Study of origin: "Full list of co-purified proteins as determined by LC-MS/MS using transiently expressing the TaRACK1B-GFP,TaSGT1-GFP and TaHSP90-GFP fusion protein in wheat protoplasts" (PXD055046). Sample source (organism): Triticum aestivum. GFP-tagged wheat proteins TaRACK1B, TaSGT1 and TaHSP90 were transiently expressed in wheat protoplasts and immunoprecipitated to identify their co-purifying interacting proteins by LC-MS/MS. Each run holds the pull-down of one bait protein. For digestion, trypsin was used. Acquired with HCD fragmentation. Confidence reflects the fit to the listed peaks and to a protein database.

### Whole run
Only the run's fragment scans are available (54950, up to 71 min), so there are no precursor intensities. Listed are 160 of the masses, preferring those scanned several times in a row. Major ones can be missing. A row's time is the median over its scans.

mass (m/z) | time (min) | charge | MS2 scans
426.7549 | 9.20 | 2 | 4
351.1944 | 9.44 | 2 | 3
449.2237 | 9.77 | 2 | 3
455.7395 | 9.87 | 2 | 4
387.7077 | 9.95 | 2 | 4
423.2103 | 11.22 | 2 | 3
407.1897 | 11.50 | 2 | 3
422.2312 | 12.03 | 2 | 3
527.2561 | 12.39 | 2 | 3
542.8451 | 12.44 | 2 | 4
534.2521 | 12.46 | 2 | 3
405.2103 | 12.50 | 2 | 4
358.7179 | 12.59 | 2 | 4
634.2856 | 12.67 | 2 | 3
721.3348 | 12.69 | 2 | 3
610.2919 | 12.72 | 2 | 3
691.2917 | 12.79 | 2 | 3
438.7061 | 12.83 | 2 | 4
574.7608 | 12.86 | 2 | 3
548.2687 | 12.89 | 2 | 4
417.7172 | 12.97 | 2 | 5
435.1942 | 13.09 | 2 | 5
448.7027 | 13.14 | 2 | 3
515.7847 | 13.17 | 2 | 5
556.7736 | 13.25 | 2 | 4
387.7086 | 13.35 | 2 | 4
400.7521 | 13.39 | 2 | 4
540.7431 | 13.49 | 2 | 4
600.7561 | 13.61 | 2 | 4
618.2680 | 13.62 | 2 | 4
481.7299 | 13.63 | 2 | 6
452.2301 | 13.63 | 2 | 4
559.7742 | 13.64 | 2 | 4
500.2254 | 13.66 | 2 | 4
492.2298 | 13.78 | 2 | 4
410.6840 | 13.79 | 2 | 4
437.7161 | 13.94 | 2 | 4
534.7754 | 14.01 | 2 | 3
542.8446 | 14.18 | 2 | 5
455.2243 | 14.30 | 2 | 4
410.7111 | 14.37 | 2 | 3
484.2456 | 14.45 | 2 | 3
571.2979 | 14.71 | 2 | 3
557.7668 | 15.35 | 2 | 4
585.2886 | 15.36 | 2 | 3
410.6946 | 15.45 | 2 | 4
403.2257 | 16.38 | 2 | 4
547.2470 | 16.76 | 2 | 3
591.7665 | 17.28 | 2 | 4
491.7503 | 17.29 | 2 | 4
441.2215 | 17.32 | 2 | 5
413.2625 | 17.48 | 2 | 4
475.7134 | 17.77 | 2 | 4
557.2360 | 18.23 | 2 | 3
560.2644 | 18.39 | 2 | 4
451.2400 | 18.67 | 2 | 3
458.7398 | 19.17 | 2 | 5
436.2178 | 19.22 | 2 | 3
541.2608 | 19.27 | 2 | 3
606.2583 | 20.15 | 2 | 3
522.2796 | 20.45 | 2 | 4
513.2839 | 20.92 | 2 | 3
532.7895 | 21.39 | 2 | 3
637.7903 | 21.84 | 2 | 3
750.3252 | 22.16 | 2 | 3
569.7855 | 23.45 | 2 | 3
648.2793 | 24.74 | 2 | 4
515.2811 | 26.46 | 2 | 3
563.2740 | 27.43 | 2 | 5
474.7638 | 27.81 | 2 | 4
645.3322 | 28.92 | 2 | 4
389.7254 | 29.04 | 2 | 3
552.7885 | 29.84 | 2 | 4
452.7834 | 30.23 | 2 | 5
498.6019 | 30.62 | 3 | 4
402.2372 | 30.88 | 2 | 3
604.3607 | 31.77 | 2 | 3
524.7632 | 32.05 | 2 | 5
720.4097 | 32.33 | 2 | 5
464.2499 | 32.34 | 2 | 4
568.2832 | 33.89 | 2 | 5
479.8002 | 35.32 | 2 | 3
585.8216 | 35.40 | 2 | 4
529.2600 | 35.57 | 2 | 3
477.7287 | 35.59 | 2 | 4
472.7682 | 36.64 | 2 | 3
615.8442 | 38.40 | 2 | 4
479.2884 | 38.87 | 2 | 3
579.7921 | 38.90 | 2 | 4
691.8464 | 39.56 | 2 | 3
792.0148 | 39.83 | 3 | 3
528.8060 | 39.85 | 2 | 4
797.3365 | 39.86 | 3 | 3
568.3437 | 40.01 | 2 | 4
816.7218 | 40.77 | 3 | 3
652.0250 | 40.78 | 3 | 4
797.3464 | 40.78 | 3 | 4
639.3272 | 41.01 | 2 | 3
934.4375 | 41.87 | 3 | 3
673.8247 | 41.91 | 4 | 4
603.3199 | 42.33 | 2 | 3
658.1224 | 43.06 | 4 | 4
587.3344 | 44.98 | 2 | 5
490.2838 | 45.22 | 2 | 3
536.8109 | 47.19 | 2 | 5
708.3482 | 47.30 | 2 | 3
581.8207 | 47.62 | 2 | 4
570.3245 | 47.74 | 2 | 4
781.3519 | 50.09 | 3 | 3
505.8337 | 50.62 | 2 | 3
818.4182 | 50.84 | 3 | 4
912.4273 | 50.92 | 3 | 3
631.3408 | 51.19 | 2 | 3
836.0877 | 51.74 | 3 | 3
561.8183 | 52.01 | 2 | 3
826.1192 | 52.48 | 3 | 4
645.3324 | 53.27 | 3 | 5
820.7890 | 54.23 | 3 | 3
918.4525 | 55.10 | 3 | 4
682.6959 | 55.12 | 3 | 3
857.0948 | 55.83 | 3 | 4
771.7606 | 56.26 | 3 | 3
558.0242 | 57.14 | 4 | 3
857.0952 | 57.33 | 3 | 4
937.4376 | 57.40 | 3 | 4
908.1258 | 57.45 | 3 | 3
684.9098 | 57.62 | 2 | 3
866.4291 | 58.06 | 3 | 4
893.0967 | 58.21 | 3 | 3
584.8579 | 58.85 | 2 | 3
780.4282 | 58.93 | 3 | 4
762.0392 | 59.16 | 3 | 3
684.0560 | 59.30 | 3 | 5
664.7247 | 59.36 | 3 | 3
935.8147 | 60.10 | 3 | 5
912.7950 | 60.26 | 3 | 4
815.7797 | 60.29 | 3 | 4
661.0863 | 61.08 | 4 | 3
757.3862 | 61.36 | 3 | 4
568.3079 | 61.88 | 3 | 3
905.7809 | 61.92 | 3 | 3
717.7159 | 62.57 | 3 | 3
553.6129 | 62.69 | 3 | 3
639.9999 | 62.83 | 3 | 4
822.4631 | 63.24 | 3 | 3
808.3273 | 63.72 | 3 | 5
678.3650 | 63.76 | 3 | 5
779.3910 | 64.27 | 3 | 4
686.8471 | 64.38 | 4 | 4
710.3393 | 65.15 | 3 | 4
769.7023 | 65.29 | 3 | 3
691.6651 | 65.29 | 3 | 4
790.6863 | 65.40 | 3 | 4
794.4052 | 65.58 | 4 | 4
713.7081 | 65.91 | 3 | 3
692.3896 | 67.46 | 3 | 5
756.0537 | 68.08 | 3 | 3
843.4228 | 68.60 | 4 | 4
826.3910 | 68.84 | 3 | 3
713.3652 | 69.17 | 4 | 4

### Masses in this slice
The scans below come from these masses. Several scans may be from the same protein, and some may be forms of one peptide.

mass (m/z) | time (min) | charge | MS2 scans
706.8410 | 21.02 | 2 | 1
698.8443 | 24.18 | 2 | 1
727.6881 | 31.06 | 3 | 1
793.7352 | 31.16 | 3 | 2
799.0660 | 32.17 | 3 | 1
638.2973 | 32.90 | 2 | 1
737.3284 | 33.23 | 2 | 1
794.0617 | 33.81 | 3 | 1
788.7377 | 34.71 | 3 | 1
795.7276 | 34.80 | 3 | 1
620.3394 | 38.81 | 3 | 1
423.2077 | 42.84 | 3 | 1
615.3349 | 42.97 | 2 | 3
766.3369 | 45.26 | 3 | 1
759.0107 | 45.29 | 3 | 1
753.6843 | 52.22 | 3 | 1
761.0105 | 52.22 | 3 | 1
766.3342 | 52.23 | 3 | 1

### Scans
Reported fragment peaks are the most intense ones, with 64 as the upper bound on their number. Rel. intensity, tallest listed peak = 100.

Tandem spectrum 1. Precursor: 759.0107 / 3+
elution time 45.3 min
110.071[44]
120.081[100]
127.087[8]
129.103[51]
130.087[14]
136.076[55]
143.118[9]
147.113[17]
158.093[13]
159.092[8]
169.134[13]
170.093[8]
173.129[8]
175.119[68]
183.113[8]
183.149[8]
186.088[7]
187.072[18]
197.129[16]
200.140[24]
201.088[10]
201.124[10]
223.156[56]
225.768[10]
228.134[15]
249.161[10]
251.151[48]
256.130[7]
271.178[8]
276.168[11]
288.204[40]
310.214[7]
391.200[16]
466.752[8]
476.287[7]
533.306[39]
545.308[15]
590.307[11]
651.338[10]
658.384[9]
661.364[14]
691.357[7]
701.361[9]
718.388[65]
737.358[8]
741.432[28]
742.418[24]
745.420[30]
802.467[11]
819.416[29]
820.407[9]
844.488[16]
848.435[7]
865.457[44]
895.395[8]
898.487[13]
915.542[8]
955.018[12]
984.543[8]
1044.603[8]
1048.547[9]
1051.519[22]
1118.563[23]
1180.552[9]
Peaks accounted for: y1 175.119, y2 276.168, y4 476.287, y5 533.306, y6 661.364, y7 718.388, y8 865.457, y10 1051.519, y11 1180.552, b2 228.134, b3 391.200, b7 895.395, y1-NH3 158.093, y7-NH3 701.361, y8-NH3 848.435, a2 200.140, int TV-CO 173.129, int TV-H2O 183.113, int GQ 186.088, int DA 187.072, int AE 201.088, int TV 201.124, imm F 120.081, imm Y 136.076
Candidates, best first:
- NLYIM(+15.99)EDAEEGEFGQGTVTR (almost certain, 99%)
Likely co-fragmented peptide: RAQAYTQLADLELAEVDIKK, 3+, precursor 759.08. Ions: y1 147.113, b5 590.307, b6 691.357, y7 802.467, b7 819.416, y9 1044.603, b10 1118.563

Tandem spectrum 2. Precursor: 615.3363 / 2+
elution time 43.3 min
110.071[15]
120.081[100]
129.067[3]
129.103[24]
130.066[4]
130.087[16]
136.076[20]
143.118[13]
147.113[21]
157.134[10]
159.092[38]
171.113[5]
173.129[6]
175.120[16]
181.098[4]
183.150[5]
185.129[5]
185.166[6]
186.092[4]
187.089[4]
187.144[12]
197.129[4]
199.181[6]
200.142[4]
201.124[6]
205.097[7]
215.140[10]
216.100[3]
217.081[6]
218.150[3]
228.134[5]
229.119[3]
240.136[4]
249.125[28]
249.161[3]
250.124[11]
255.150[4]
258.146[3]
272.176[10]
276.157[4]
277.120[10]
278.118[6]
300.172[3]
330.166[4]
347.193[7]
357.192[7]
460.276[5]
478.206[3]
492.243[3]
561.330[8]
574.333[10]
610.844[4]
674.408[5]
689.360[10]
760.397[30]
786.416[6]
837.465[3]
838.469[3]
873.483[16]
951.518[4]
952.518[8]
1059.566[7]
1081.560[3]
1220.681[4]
Peaks accounted for: y1 175.120, y5 574.333, y6 689.360, y7 760.397, y8 873.483, y9 1059.566, b2 171.113, b3 357.192, a2 143.118, imm W 159.092
Candidates, best first:
- AVWLADTQGLR (almost certain, 98%)
Likely co-fragmented peptide: FENYLTLAEK, 2+, precursor 614.32. Ions: y1 147.113, y2 276.157, b2 277.120, y3 347.193, y4 460.276, y5 561.330, y6 674.408, y8 951.518

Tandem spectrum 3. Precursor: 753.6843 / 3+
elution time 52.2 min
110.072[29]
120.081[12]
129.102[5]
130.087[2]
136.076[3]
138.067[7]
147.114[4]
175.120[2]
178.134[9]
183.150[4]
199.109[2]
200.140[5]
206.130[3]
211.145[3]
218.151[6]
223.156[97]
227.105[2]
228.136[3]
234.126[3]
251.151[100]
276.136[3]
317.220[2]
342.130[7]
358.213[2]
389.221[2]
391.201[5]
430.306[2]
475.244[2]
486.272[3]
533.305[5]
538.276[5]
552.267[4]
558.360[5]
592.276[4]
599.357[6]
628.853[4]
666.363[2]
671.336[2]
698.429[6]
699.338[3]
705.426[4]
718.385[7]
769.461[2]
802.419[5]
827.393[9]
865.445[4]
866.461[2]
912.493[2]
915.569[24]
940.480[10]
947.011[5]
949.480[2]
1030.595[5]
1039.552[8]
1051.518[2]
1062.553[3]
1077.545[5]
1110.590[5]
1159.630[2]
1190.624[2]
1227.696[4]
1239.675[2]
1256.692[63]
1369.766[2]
Compared with scan 1, the neutral mass is about 15.98 Da lighter. Shared peaks include that scan's b2, b3, y1, y5, y7, y8 and y10.
Peaks accounted for: y1 175.120, y5 533.305, y7 718.385, y8 865.445, y10 1051.518, b2 228.136, b3 391.201, y3-NH3 358.213, b4-H2O 486.272, a2 200.140, imm F 120.081, imm Y 136.076
Candidates, best first:
- NLYIMEDAEEGEFGQGTVTR (highly likely, 90%)
Likely co-fragmented peptide: HLPEDPLFQLVAK, 2+, precursor 753.92. Ions: y1 147.114, y2 218.151, b2 251.151, y3 317.220, y4 430.306, y5 558.360, b5 592.276, y6 705.426, y8 915.569, b8 949.480, y9 1030.595, b9 1077.545, b10 1190.624, y11 1256.692

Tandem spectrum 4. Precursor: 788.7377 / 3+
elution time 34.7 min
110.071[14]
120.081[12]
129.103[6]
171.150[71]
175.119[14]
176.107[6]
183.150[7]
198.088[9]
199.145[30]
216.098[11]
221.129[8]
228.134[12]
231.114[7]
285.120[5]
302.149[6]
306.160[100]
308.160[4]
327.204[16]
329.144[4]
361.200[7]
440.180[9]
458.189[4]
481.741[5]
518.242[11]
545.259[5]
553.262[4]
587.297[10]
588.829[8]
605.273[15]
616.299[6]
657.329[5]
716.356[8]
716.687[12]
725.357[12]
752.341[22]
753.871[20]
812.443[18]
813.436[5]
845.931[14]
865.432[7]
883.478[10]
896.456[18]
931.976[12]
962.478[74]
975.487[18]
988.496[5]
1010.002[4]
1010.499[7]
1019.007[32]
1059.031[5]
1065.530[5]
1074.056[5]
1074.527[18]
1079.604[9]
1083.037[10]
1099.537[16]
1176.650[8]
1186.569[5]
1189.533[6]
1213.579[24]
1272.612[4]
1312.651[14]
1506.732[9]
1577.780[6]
Peaks accounted for: y1 175.119, y2 306.160, y4 518.242, y5 605.273, y6 752.341, y7 865.432, y8 962.478, y8^2 481.741, y9 1099.537, y10 1213.579, y11 1312.651, y12^2 725.357, y13 1506.732, y13^2 753.871, y14 1577.780, y15^2 845.931, y16^2 896.456, y17^2 931.976, y18^2 975.487, y19^2 1019.007, y20^2 1083.037, b2 199.145, b3 327.204, y12-H2O^2 716.356, y19-H2O^2 1010.002, y19-NH3^2 1010.499, y20-NH3^2 1074.527, a2 171.150, int QS-H2O 198.088, int QS 216.098, int VQ 228.134, int PIFSPD 657.329, imm H 110.071, imm F 120.081
Candidates, best first:
- VVQSSATLAGHVNHPIFSPDMR with an M+1 precursor (almost certain, 99%)

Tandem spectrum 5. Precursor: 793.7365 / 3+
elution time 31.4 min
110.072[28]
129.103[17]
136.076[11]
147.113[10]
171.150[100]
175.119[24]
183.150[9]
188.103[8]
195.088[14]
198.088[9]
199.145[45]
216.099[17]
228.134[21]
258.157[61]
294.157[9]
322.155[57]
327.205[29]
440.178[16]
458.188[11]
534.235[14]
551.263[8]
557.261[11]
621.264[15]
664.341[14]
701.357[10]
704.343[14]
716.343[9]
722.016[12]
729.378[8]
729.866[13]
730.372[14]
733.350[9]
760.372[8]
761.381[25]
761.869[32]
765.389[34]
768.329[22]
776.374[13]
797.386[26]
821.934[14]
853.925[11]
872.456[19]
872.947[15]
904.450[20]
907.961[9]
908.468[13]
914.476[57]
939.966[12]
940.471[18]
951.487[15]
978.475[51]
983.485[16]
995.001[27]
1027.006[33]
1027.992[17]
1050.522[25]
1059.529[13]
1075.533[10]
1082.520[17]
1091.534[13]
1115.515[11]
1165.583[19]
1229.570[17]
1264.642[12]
Peaks accounted for: y1 175.119, y2 322.155, y4 534.235, y5 621.264, y6 768.329, y8 978.475, y9 1115.515, y10 1229.570, y12^2 733.350, y13^2 761.869, y14^2 797.386, y15^2 853.925, y16^2 904.450, y17^2 939.966, y18^2 983.485, y19^2 1027.006, b2 199.145, b3 327.205, b13 1264.642, b14^2 701.357, y2-CH4SO 258.157, y10-CH4SO 1165.583, y13-CH4SO^2 729.866, y14-CH4SO^2 765.389, y16-CH4SO^2 872.456, y18-CH4SO^2 951.487, y19-CH4SO^2 995.001, y20-NH3^2 1082.520, b18-H2O^2 914.476, a2 171.150, int QS-CO 188.103, int GH 195.088, int QS-H2O 198.088, int QS 216.099, int VQ 228.134, int GHV 294.157, imm H 110.072, y13-CH4SO^2 iso1 730.372, y17^2 iso1 940.471
Candidates, best first:
- VVQSSATLAGHVNHPIFSPDM(+15.99)R (almost certain, 99%)

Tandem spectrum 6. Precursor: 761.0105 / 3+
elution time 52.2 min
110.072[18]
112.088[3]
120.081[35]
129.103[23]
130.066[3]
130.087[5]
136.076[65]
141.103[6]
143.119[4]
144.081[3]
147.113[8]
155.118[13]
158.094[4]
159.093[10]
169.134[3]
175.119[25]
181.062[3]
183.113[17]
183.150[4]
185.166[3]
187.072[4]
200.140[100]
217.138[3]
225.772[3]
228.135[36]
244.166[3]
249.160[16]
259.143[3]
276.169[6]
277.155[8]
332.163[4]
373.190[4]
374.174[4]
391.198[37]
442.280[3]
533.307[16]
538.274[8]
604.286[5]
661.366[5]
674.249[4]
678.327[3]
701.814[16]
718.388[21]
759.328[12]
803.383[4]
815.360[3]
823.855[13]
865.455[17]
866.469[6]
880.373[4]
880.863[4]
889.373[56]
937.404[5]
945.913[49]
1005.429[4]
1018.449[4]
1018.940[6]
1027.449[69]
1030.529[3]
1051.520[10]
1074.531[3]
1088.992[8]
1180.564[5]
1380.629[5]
Relative to scan 3, this peptide measures about 21.98 Da heavier. Shared peaks include that scan's b2, b3, y1, y5, y7, y8 and y10.
Peaks accounted for: y1 175.119, y2 276.169, y5 533.307, y6 661.366, y7 718.388, y8 865.455, y10 1051.520, y11 1180.564, y14^2 759.328, y15^2 823.855, y16^2 889.373, y17^2 945.913, y18^2 1027.449, b2 228.135, b3 391.198, y1-NH3 158.094, y2-NH3 259.143, y16-H2O^2 880.373, y16-NH3^2 880.863, y17-NH3^2 937.404, y18-H2O^2 1018.449, y18-NH3^2 1018.940, b3-H2O 373.190, b3-NH3 374.174, a2 200.140, int EG 187.072, int LY-CO 249.160, int LY 277.155, imm R-NH3 112.088, imm F 120.081, imm Y 136.076
Candidates, best first:
- NLYIMEDAEEGEFGQGTVTR and a sodium ion in place of a proton (+21.982 Da), position not fixed by the fragments (highly likely, 90%)

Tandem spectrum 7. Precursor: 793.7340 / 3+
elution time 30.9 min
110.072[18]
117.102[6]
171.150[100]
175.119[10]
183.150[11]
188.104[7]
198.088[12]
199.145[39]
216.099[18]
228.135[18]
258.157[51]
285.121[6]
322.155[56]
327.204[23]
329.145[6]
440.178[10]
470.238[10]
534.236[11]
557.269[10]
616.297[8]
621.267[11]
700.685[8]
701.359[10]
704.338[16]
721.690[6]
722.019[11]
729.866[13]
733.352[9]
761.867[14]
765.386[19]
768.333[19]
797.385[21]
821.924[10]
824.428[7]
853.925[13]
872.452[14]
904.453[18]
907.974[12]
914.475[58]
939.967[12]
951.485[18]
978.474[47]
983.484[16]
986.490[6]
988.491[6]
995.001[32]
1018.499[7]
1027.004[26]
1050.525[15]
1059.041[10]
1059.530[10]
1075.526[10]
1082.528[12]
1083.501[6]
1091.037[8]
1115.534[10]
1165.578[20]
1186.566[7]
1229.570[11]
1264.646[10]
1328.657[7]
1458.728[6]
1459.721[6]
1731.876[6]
The same precursor as scan 5. The peaks in common include that scan's y12^2, y13^2, y14^2, y15^2, y16^2, y17^2, y18^2 and y19^2.
Peaks accounted for: y1 175.119, y2 322.155, y4 534.236, y5 621.267, y6 768.333, y8 978.474, y9 1115.534, y10 1229.570, y11 1328.657, y12^2 733.352, y13^2 761.867, y14^2 797.385, y15^2 853.925, y16^2 904.453, y17^2 939.967, y18^2 983.484, y19^2 1027.004, y20^2 1091.037, b2 199.145, b3 327.204, b14^2 701.359, y2-CH4SO 258.157, y4-CH4SO 470.238, y5-CH4SO 557.269, y6-CH4SO 704.338, y10-CH4SO 1165.578, y11-CH4SO 1264.646, y13-CH4SO 1458.728, y13-CH4SO^2 729.866, y14-CH4SO^2 765.386, y15-CH4SO^2 821.924, y16-CH4SO^2 872.452, y17-CH4SO^2 907.974, y18-CH4SO^2 951.485, y19-CH4SO^2 995.001, y19-NH3^2 1018.499, y20-NH3^2 1082.528, b18-H2O^2 914.475, a2 171.150, int QS-CO 188.104, int QS-H2O 198.088, int QS 216.099, int VQ 228.135, imm H 110.072, y13-CH4SO iso1 1459.721
Candidates, best first:
- VVQSSATLAGHVNHPIFSPDM(+15.99)R (almost certain, 99%)

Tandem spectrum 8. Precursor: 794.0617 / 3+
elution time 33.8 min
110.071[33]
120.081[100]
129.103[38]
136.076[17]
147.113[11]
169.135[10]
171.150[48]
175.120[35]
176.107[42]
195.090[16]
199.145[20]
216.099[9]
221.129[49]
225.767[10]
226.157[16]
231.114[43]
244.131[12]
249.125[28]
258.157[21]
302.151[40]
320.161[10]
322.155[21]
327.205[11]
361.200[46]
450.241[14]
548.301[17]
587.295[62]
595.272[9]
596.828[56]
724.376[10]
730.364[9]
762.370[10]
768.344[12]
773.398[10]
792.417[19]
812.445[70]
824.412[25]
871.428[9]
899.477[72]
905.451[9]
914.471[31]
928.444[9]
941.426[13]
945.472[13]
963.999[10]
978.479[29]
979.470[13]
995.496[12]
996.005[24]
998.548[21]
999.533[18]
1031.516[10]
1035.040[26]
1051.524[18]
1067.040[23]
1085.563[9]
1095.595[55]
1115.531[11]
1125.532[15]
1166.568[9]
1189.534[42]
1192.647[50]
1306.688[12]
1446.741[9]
Against scan 5, the neutral mass is about 0.98 Da heavier. Recurring here: scan 5's b2, b3, y1, y2, y6, y8 and y9. Shifted by that mass, divided by the ion's charge: that scan's y13^2 to 762.370.
Peaks accounted for: y1 175.120, y2 322.155, y6 768.344, y8 978.479, y9 1115.531, y13^2 762.370, b2 199.145, b3 327.205, y2-CH4SO 258.157, y10-CH4SO 1166.568, y13-CH4SO^2 730.364, b19-NH3^2 963.999, a2 171.150, imm H 110.071, imm F 120.081
Candidates, best first:
- VVQSSATLAGHVN(+0.98)HPIFSPDM(+15.99)R (about even, 50%)

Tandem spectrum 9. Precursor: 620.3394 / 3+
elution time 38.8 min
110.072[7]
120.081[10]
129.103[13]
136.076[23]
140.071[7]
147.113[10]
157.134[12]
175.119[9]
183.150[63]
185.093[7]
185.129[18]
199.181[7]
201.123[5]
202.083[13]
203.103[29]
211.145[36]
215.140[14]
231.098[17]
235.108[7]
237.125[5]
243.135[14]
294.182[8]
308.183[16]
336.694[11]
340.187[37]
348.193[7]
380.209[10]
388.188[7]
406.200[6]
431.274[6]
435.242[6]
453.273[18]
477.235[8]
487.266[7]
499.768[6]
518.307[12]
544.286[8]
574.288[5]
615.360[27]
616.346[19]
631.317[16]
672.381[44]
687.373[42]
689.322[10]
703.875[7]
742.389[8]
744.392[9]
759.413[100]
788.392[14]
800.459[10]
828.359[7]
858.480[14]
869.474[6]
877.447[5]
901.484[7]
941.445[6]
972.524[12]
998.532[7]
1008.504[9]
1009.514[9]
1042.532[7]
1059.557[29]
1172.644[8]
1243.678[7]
Peaks accounted for: y1 147.113, y4 431.274, y5 518.307, y6 615.360, y6^2 308.183, y7 672.381, y7^2 336.694, y8 759.413, y8^2 380.209, y9 858.480, y10 972.524, y11 1059.557, y12 1172.644, y13 1243.678, y14^2 703.875, b2 211.145, b3 340.187, b4 453.273, b6 687.373, b7 800.459, y1-H2O 129.103, y8-NH3 742.389, y11-NH3 1042.532, b8-H2O 869.474, a2 183.150, int AI-CO 157.134, int PS 185.093, int AI 185.129, int IS 201.123, int SN 202.083, int LE-CO 215.140, int YA 235.108, int LE 243.135, int IYA 348.193, int EIY-H2O 388.188, int EIY 406.200, int EIYA 477.235, imm Y 136.076
Candidates, best first:
- PLEIYAISNVSGPSAGRK (almost certain, 99%)

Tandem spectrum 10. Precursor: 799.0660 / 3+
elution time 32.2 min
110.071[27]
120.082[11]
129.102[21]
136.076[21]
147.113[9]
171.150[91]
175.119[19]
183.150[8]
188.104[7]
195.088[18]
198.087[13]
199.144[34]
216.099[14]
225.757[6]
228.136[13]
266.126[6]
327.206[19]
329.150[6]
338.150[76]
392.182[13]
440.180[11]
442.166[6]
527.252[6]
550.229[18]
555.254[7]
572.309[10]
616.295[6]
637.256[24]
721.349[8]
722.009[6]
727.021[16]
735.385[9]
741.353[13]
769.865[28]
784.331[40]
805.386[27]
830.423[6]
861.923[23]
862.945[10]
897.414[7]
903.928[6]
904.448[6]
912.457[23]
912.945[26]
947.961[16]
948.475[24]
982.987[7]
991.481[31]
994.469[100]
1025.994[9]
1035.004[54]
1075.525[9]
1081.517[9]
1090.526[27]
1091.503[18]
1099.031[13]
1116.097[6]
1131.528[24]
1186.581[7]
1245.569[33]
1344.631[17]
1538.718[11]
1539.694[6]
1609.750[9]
Relative to scan 5, the neutral mass is about 15.99 Da heavier. Recurring here: that scan's b2, b3 and y1. Moved by the same mass: that scan's y2 to 338.150, y4 to 550.229, y5 to 637.256, y6 to 784.331, y8 to 994.469.
Peaks accounted for: y1 175.119, y2 338.150, y4 550.229, y5 637.256, y6 784.331, y7 897.414, y8 994.469, y9 1131.528, y10 1245.569, y11 1344.631, y12^2 741.353, y13 1538.718, y13^2 769.865, y14 1609.750, y14^2 805.386, y15^2 861.923, y16^2 912.457, y17^2 947.961, y18^2 991.481, y19^2 1035.004, y20^2 1099.031, b2 199.144, b3 327.206, b6 572.309, y16-NH3^2 903.928, y19-H2O^2 1025.994, y20-NH3^2 1090.526, a2 171.150, int QS-CO 188.104, int GH 195.088, int QS-H2O 198.087, int QS 216.099, int VQ 228.136, int AGH 266.126, imm H 110.071, imm F 120.082
Candidates, best first:
- VVQSSATLAGHVNHPIFSPDM(+31.99)R (highly likely, 90%)

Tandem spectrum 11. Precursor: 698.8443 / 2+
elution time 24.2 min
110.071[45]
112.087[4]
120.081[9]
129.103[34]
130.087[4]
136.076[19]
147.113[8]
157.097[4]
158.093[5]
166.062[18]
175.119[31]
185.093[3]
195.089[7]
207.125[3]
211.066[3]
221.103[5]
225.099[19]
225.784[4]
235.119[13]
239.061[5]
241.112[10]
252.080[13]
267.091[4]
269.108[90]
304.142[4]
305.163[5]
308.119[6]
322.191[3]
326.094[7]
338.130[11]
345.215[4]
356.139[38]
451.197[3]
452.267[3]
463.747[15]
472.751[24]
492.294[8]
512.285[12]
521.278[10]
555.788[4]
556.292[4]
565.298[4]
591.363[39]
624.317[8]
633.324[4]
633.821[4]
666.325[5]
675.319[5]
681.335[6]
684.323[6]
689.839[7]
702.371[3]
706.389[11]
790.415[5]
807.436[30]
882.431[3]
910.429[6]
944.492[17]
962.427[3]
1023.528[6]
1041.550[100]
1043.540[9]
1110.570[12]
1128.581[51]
Peaks accounted for: y1 175.119, y2 322.191, y4 492.294, y5 591.363, y6 706.389, y7 807.436, y8 944.492, y8^2 472.751, y9 1041.550, y9^2 521.278, y10 1128.581, y11^2 633.324, b2 269.108, b3 356.139, y1-NH3 158.093, y2-NH3 305.163, y7-NH3 790.415, y8-H2O^2 463.747, y10-H2O 1110.570, y10-H2O^2 555.788, y11-H2O^2 624.317, b3-H2O 338.130, a2 241.112, precursor-H2O^2 689.839, int VG-CO 129.103, int VG 157.097, int SP 185.093, int PH-CO 207.125, int HS 225.099, int PH 235.119, int PHTD 451.197, imm H 110.071, imm R-NH3 112.087, imm F 120.081, y10-H2O^2 iso1 556.292, y11^2 iso1 633.821
Candidates, best first:
- MHSPHTDVGLFR (almost certain, 99%)

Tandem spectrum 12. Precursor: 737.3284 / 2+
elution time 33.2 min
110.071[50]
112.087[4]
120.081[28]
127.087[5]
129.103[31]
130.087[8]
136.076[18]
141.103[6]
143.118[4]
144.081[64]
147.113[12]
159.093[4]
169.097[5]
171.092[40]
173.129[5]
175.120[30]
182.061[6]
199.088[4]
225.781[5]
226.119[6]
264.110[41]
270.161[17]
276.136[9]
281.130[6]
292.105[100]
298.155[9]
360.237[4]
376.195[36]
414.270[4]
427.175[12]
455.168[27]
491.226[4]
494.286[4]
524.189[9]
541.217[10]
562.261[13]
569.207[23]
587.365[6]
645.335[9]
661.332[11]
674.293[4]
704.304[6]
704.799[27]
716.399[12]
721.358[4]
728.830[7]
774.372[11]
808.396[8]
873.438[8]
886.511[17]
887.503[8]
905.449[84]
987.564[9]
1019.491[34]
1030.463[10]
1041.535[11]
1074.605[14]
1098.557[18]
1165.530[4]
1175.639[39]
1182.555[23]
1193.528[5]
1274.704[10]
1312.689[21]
Peaks accounted for: y1 175.120, y4 376.195, y5 491.226, y6 562.261, y7 661.332, y8 808.396, y9 905.449, y10 1019.491, y11 1182.555, b3 292.105, b4 455.168, b5 569.207, y11-NH3 1165.530, a3 264.110, a4 427.175, a5 541.217, imm H 110.071, imm R-NH3 112.087, imm F 120.081, imm Y 136.076
Candidates, best first:
- GD(-18.01)HYNPFVADGGSR (highly likely, 85%)

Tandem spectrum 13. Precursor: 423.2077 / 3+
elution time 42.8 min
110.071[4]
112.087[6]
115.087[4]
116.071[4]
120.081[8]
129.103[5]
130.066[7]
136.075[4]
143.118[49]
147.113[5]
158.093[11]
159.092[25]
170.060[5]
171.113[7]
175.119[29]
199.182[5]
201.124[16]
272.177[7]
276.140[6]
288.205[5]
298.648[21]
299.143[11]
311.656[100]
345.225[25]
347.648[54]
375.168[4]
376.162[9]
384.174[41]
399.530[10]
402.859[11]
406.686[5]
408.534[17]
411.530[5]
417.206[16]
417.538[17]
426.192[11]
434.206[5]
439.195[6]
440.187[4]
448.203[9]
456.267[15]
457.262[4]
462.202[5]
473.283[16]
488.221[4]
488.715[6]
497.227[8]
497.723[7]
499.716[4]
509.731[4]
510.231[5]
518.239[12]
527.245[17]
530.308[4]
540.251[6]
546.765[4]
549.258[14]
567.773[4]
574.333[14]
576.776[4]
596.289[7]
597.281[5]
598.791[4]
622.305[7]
Compared with scan 2, this peptide measures about 37.94 Da heavier. Shared peaks include scan 2's b2, y1 and y5.
Peaks accounted for: y1 175.119, y2 288.205, y3 345.225, y4 473.283, y5 574.333, y9^2 549.258, y10^2 598.791, y10^3 399.530, b2 171.113, y1-NH3 158.093, y9-H2O^2 540.251, a2 143.118, precursor-H2O^3 417.206, precursor-NH3^3 417.538, imm R-NH3 112.087, imm W 159.092
Candidates, best first:
- AVWLADTQGLR and a calcium ion in place of two protons (+37.947 Da), position not fixed by the fragments (highly likely, 90%)

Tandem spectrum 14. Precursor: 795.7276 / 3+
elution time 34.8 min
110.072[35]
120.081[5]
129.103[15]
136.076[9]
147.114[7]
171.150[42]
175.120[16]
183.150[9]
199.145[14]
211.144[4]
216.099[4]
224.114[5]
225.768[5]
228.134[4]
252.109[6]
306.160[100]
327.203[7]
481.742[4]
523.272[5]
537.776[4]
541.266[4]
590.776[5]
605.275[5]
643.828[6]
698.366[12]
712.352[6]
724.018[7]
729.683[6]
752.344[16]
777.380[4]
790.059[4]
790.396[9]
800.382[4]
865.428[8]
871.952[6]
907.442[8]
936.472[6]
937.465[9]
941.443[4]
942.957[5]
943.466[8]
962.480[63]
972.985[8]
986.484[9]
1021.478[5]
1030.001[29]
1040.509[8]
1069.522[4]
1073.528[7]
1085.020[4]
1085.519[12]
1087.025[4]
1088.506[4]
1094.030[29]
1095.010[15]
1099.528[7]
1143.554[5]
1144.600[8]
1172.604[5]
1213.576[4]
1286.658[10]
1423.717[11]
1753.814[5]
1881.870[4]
Peaks accounted for: -
Candidates, best first: unknown

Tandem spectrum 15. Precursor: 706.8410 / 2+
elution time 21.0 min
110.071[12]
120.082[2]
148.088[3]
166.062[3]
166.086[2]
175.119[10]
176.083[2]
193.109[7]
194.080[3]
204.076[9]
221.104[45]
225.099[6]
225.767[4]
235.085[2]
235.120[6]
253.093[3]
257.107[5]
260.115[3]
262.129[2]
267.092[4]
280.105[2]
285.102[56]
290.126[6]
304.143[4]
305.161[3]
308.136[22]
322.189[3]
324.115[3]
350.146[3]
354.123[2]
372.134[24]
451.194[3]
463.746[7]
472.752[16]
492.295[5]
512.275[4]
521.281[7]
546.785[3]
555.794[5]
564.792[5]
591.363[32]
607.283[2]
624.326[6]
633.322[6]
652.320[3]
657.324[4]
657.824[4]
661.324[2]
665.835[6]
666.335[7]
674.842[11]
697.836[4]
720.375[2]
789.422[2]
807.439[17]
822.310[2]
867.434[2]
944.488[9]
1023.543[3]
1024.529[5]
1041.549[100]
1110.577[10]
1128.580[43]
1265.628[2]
Compared with scan 11, this peptide measures about 15.99 Da heavier. Shared peaks include that scan's y5, y7, y8, y8^2, y9, y9^2, y10 and y11^2. Shifted by that mass: that scan's b2 to 285.102, b3 to 372.134.
Peaks accounted for: y1 175.119, y2 322.189, y4 492.295, y5 591.363, y7 807.439, y8 944.488, y8^2 472.752, y9 1041.549, y9^2 521.281, y10 1128.580, y10^2 564.792, y11 1265.628, y11^2 633.322, b2 285.102, b3 372.134, y2-NH3 305.161, y7-H2O 789.422, y8-H2O^2 463.746, y9-H2O 1023.543, y9-NH3 1024.529, y9-H2O^2 512.275, y10-H2O 1110.577, y10-H2O^2 555.794, y11-H2O^2 624.326, b2-CH4SO 221.104, b2-H2O 267.092, b3-CH4SO 308.136, b3-H2O 354.123, a2 257.107, precursor-CH4SO^2 674.842, precursor-H2O^2 697.836, int HS 225.099, int PH 235.120, int PHTD 451.194, int PHTDVG 607.283, imm H 110.071, imm F 120.082
Candidates, best first:
- M(+15.99)HSPHTDVGLFR (almost certain, 99%)

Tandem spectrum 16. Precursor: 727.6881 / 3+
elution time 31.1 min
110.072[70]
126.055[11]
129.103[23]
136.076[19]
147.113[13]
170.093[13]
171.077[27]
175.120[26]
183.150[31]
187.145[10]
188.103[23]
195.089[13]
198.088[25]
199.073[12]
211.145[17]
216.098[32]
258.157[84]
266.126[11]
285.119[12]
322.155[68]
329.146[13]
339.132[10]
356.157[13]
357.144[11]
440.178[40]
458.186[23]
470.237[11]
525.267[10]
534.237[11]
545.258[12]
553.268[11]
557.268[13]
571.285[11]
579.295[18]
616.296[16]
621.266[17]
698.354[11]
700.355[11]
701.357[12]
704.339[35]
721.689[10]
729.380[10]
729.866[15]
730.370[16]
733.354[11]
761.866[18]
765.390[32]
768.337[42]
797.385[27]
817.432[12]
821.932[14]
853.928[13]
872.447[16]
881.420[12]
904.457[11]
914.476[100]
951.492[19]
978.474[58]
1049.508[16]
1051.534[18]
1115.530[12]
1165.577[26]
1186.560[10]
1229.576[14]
Relative to scan 7, the neutral mass is about 198.14 Da lighter. Shared peaks include scan 7's y8, y9, y10, y12^2, y13^2, y14^2, y15^2 and y16^2.
Peaks accounted for: y1 175.120, y2 322.155, y4 534.237, y5 621.266, y6 768.337, y7 881.420, y8 978.474, y9 1115.530, y10 1229.576, y12^2 733.354, y13^2 761.866, y14^2 797.385, y15^2 853.928, y16^2 904.457, b2 216.098, y2-CH4SO 258.157, y4-CH4SO 470.237, y5-CH4SO 557.268, y6-CH4SO 704.339, y8-CH4SO 914.476, y9-CH4SO 1051.534, y10-CH4SO 1165.577, y12-CH4SO^2 701.357, y13-CH4SO^2 729.866, y14-CH4SO^2 765.390, y15-CH4SO^2 821.932, y16-CH4SO^2 872.447, b2-H2O 198.088, b2-NH3 199.073, b3-H2O 285.119, b4-H2O 356.157, b4-NH3 357.144, b5-NH3 458.186, b8-H2O 698.354, b11-NH3 1049.508, b12-NH3 1186.560, a2 188.103, precursor-H2O^3 721.689, int PI-CO 183.150, int GH 195.089, int PI 211.145, int AGH 266.126, imm H 110.072, y13-CH4SO^2 iso1 730.370
Candidates, best first:
- QSSATLAGHVNHPIFSPDM(+15.99)R (almost certain, 99%)

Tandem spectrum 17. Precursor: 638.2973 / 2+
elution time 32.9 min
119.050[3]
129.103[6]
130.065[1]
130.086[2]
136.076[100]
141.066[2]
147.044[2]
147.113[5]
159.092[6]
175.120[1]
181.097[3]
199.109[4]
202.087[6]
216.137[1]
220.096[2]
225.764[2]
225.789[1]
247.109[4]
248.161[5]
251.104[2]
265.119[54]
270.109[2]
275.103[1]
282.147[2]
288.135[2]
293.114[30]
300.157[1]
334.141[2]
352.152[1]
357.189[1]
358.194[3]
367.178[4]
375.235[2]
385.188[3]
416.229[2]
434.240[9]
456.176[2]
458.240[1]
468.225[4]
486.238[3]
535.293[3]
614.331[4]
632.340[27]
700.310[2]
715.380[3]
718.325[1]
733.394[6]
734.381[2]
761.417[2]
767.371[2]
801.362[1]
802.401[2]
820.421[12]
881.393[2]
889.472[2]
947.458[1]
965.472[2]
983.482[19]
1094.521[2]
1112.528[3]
Peaks accounted for: y1 147.113, y2 248.161, y3 434.240, y4 535.293, y5 632.340, y6 733.394, y7 820.421, y8 983.482, y9 1112.528, b2 293.114, b3 456.176, y1-H2O 129.103, y1-NH3 130.086, y3-H2O 416.229, y5-H2O 614.331, y6-H2O 715.380, y6-H2O^2 358.194, y8-H2O 965.472, y9-H2O 1094.521, b2-H2O 275.103, a2 265.119, int TP-H2O 181.097, int TP 199.109, int YS 251.104, int TPT-H2O 282.147, int TW 288.135, int TPT 300.157, int YST-H2O 334.141, int YST 352.152, int PTW-H2O 367.178, int PTW 385.188, int TPTW 486.238, imm Y 136.076, imm W 159.092
Candidates, best first:
- YEYSTPTWTK (almost certain, 99%)

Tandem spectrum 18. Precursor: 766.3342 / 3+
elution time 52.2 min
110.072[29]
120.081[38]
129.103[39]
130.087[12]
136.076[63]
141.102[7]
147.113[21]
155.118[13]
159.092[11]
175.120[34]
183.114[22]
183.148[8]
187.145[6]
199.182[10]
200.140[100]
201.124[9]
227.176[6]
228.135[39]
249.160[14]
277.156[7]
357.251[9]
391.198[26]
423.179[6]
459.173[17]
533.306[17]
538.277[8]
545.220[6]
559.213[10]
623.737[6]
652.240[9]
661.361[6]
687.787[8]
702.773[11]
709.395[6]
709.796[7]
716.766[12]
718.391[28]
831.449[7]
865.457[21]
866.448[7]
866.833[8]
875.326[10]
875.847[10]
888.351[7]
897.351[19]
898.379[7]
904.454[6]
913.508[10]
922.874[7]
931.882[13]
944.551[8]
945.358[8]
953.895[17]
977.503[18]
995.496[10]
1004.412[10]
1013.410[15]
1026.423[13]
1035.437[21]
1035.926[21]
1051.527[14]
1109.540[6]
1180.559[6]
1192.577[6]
Relative to scan 3, this peptide measures about 37.95 Da heavier. Shared peaks include scan 3's b2, b3, y1, y5, y7, y8 and y10.
Peaks accounted for: y1 175.120, y5 533.306, y6 661.361, y7 718.391, y8 865.457, y10 1051.527, y11 1180.559, y13^2 709.796, y16^2 897.351, y17^2 953.895, y18^2 1035.437, b2 228.135, b3 391.198, y16-H2O^2 888.351, y18-H2O^2 1026.423, a2 200.140, int TV-H2O 183.114, int TV 201.124, int LY-CO 249.160, int LY 277.156, imm F 120.081, imm Y 136.076
Candidates, best first:
- NLYIMEDAEEGEFGQGTVTR + a potassium ion in place of a proton (+37.956 Da) (site open) (highly likely, 90%)

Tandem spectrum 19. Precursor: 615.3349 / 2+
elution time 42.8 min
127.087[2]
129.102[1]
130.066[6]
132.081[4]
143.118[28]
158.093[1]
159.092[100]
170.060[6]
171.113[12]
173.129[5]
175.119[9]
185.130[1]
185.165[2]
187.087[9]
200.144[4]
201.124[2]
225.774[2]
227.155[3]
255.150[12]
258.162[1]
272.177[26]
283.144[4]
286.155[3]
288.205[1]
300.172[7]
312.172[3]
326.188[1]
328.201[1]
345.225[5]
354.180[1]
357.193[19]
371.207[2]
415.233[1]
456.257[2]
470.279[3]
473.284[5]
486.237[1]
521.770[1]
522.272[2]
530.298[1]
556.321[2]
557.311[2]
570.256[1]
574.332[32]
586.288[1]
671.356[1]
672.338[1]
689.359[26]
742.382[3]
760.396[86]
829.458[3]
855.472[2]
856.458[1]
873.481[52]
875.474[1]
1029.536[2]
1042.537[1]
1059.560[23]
The same precursor as scan 2. The peaks in common include that scan's b2, b3, y1, y5, y6, y7, y8 and y9.
Peaks accounted for: y1 175.119, y2 288.205, y3 345.225, y4 473.284, y5 574.332, y6 689.359, y7 760.396, y8 873.481, y9 1059.560, b2 171.113, b3 357.193, b4 470.279, y1-NH3 158.093, y3-NH3 328.201, y4-NH3 456.257, y5-H2O 556.321, y5-NH3 557.311, y6-NH3 672.338, y7-H2O 742.382, y8-H2O 855.472, y8-NH3 856.458, y9-NH3 1042.537, y9-NH3^2 521.770, a2 143.118, int LA 185.130, int VW-CO 258.162, int WL-CO 272.177, int VW 286.155, int WL 300.172, int WLA 371.207, int WLAD 486.237, imm W 159.092, y9-NH3^2 iso1 522.272
Candidates, best first:
- AVWLADTQGLR (almost certain, 99%)

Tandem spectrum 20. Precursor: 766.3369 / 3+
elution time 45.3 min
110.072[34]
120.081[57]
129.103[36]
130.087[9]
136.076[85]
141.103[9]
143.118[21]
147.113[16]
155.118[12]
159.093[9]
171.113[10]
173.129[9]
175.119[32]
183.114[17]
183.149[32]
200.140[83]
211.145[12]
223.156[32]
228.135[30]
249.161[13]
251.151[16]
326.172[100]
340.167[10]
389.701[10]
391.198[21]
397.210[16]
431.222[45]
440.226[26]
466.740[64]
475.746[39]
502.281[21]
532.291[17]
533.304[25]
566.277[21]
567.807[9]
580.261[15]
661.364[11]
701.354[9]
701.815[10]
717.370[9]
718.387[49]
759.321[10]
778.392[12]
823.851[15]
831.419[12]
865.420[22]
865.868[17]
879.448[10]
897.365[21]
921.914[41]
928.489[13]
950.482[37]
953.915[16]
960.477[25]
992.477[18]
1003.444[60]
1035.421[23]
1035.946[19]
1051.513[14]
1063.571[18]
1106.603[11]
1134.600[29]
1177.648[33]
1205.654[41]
Against scan 6, the neutral mass is about 15.98 Da heavier. Recurring here: scan 6's b3, y1, y5, y6, y7, y10, y14^2 and y15^2. Shifted by that mass, divided by the ion's charge: that scan's y16^2 to 897.365, y17^2 to 953.915.
Peaks accounted for: y1 175.119, y5 533.304, y6 661.364, y7 718.387, y10 1051.513, y13^2 701.815, y14^2 759.321, y15^2 823.851, y16^2 897.365, y17^2 953.915, b2 228.135, b3 391.198, y7-NH3 701.354, y17-CH4SO^2 921.914, a2 200.140, imm F 120.081, imm Y 136.076
Candidates, best first:
- NLYIM(+15.99)EDAEEGEFGQGTVTR, carrying a sodium ion in place of a proton (+21.982 Da) at an undetermined site (highly likely, 90%)

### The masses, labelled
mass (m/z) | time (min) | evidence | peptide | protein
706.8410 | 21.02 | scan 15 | M(+15.99)HSPHTDVGLFR | Dipeptidylpeptidase IV N-terminal domain-containing protein (A0A9R1KAC4)
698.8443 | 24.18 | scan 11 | MHSPHTDVGLFR | Dipeptidylpeptidase IV N-terminal domain-containing protein (A0A9R1KAC4)
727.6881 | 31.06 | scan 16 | QSSATLAGHVNHPIFSPDM(+15.99)R | Dipeptidylpeptidase IV N-terminal domain-containing protein (A0A9R1KAC4)
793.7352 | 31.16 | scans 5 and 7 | VVQSSATLAGHVNHPIFSPDM(+15.99)R | Dipeptidylpeptidase IV N-terminal domain-containing protein (A0A9R1KAC4)
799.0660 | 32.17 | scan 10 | VVQSSATLAGHVNHPIFSPDM(+31.99)R | Dipeptidylpeptidase IV N-terminal domain-containing protein (A0A9R1KAC4)
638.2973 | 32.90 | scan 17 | YEYSTPTWTK | Dipeptidylpeptidase IV N-terminal domain-containing protein (A0A9R1KAC4)
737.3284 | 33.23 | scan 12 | GD(-18.01)HYNPFVADGGSR | Dipeptidylpeptidase IV N-terminal domain-containing protein (A0A9R1KAC4)
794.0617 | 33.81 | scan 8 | VVQSSATLAGHVN(+0.98)HPIFSPDM(+15.99)R (uncertain) | Dipeptidylpeptidase IV N-terminal domain-containing protein (A0A9R1KAC4), if the peptide is right
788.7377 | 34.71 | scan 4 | VVQSSATLAGHVNHPIFSPDMR with an M+1 precursor | Dipeptidylpeptidase IV N-terminal domain-containing protein (A0A9R1KAC4)
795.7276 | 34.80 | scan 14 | no label | -
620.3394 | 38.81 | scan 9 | PLEIYAISNVSGPSAGRK | Dipeptidylpeptidase IV N-terminal domain-containing protein (A0A9R1KAC4)
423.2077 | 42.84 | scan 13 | AVWLADTQGLR, carrying a calcium ion in place of two protons (+37.947 Da) at an undetermined site | Dipeptidylpeptidase IV N-terminal domain-containing protein (A0A9R1KAC4)
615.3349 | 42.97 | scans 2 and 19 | AVWLADTQGLR | Dipeptidylpeptidase IV N-terminal domain-containing protein (A0A9R1KAC4)
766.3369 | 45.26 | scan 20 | NLYIM(+15.99)EDAEEGEFGQGTVTR with a sodium ion in place of a proton (+21.982 Da) (unlocalised) | Dipeptidylpeptidase IV N-terminal domain-containing protein (A0A9R1KAC4)
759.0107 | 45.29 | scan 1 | NLYIM(+15.99)EDAEEGEFGQGTVTR | Dipeptidylpeptidase IV N-terminal domain-containing protein (A0A9R1KAC4)
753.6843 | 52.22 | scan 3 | NLYIMEDAEEGEFGQGTVTR | Dipeptidylpeptidase IV N-terminal domain-containing protein (A0A9R1KAC4)
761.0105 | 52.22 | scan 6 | NLYIMEDAEEGEFGQGTVTR plus a sodium ion in place of a proton (+21.982 Da), site not determined | Dipeptidylpeptidase IV N-terminal domain-containing protein (A0A9R1KAC4)
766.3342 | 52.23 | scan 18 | NLYIMEDAEEGEFGQGTVTR and a potassium ion in place of a proton (+37.956 Da), position not fixed by the fragments | Dipeptidylpeptidase IV N-terminal domain-containing protein (A0A9R1KAC4)

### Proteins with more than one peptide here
- Scans 1, 2, 3, 4, 5, 6, 7, 9, 10, 11, 12, 13, 15, 16, 17, 18, 19 and 20: 8 peptides of Dipeptidylpeptidase IV N-terminal domain-containing protein (CFC21_055728, A0A9R1KAC4). These scans cover residues 361-374, 401-412, 436-446, 511-528, 567-586, 645-666 and 725-734 of its 783 residues. Scan 8 may belong here too.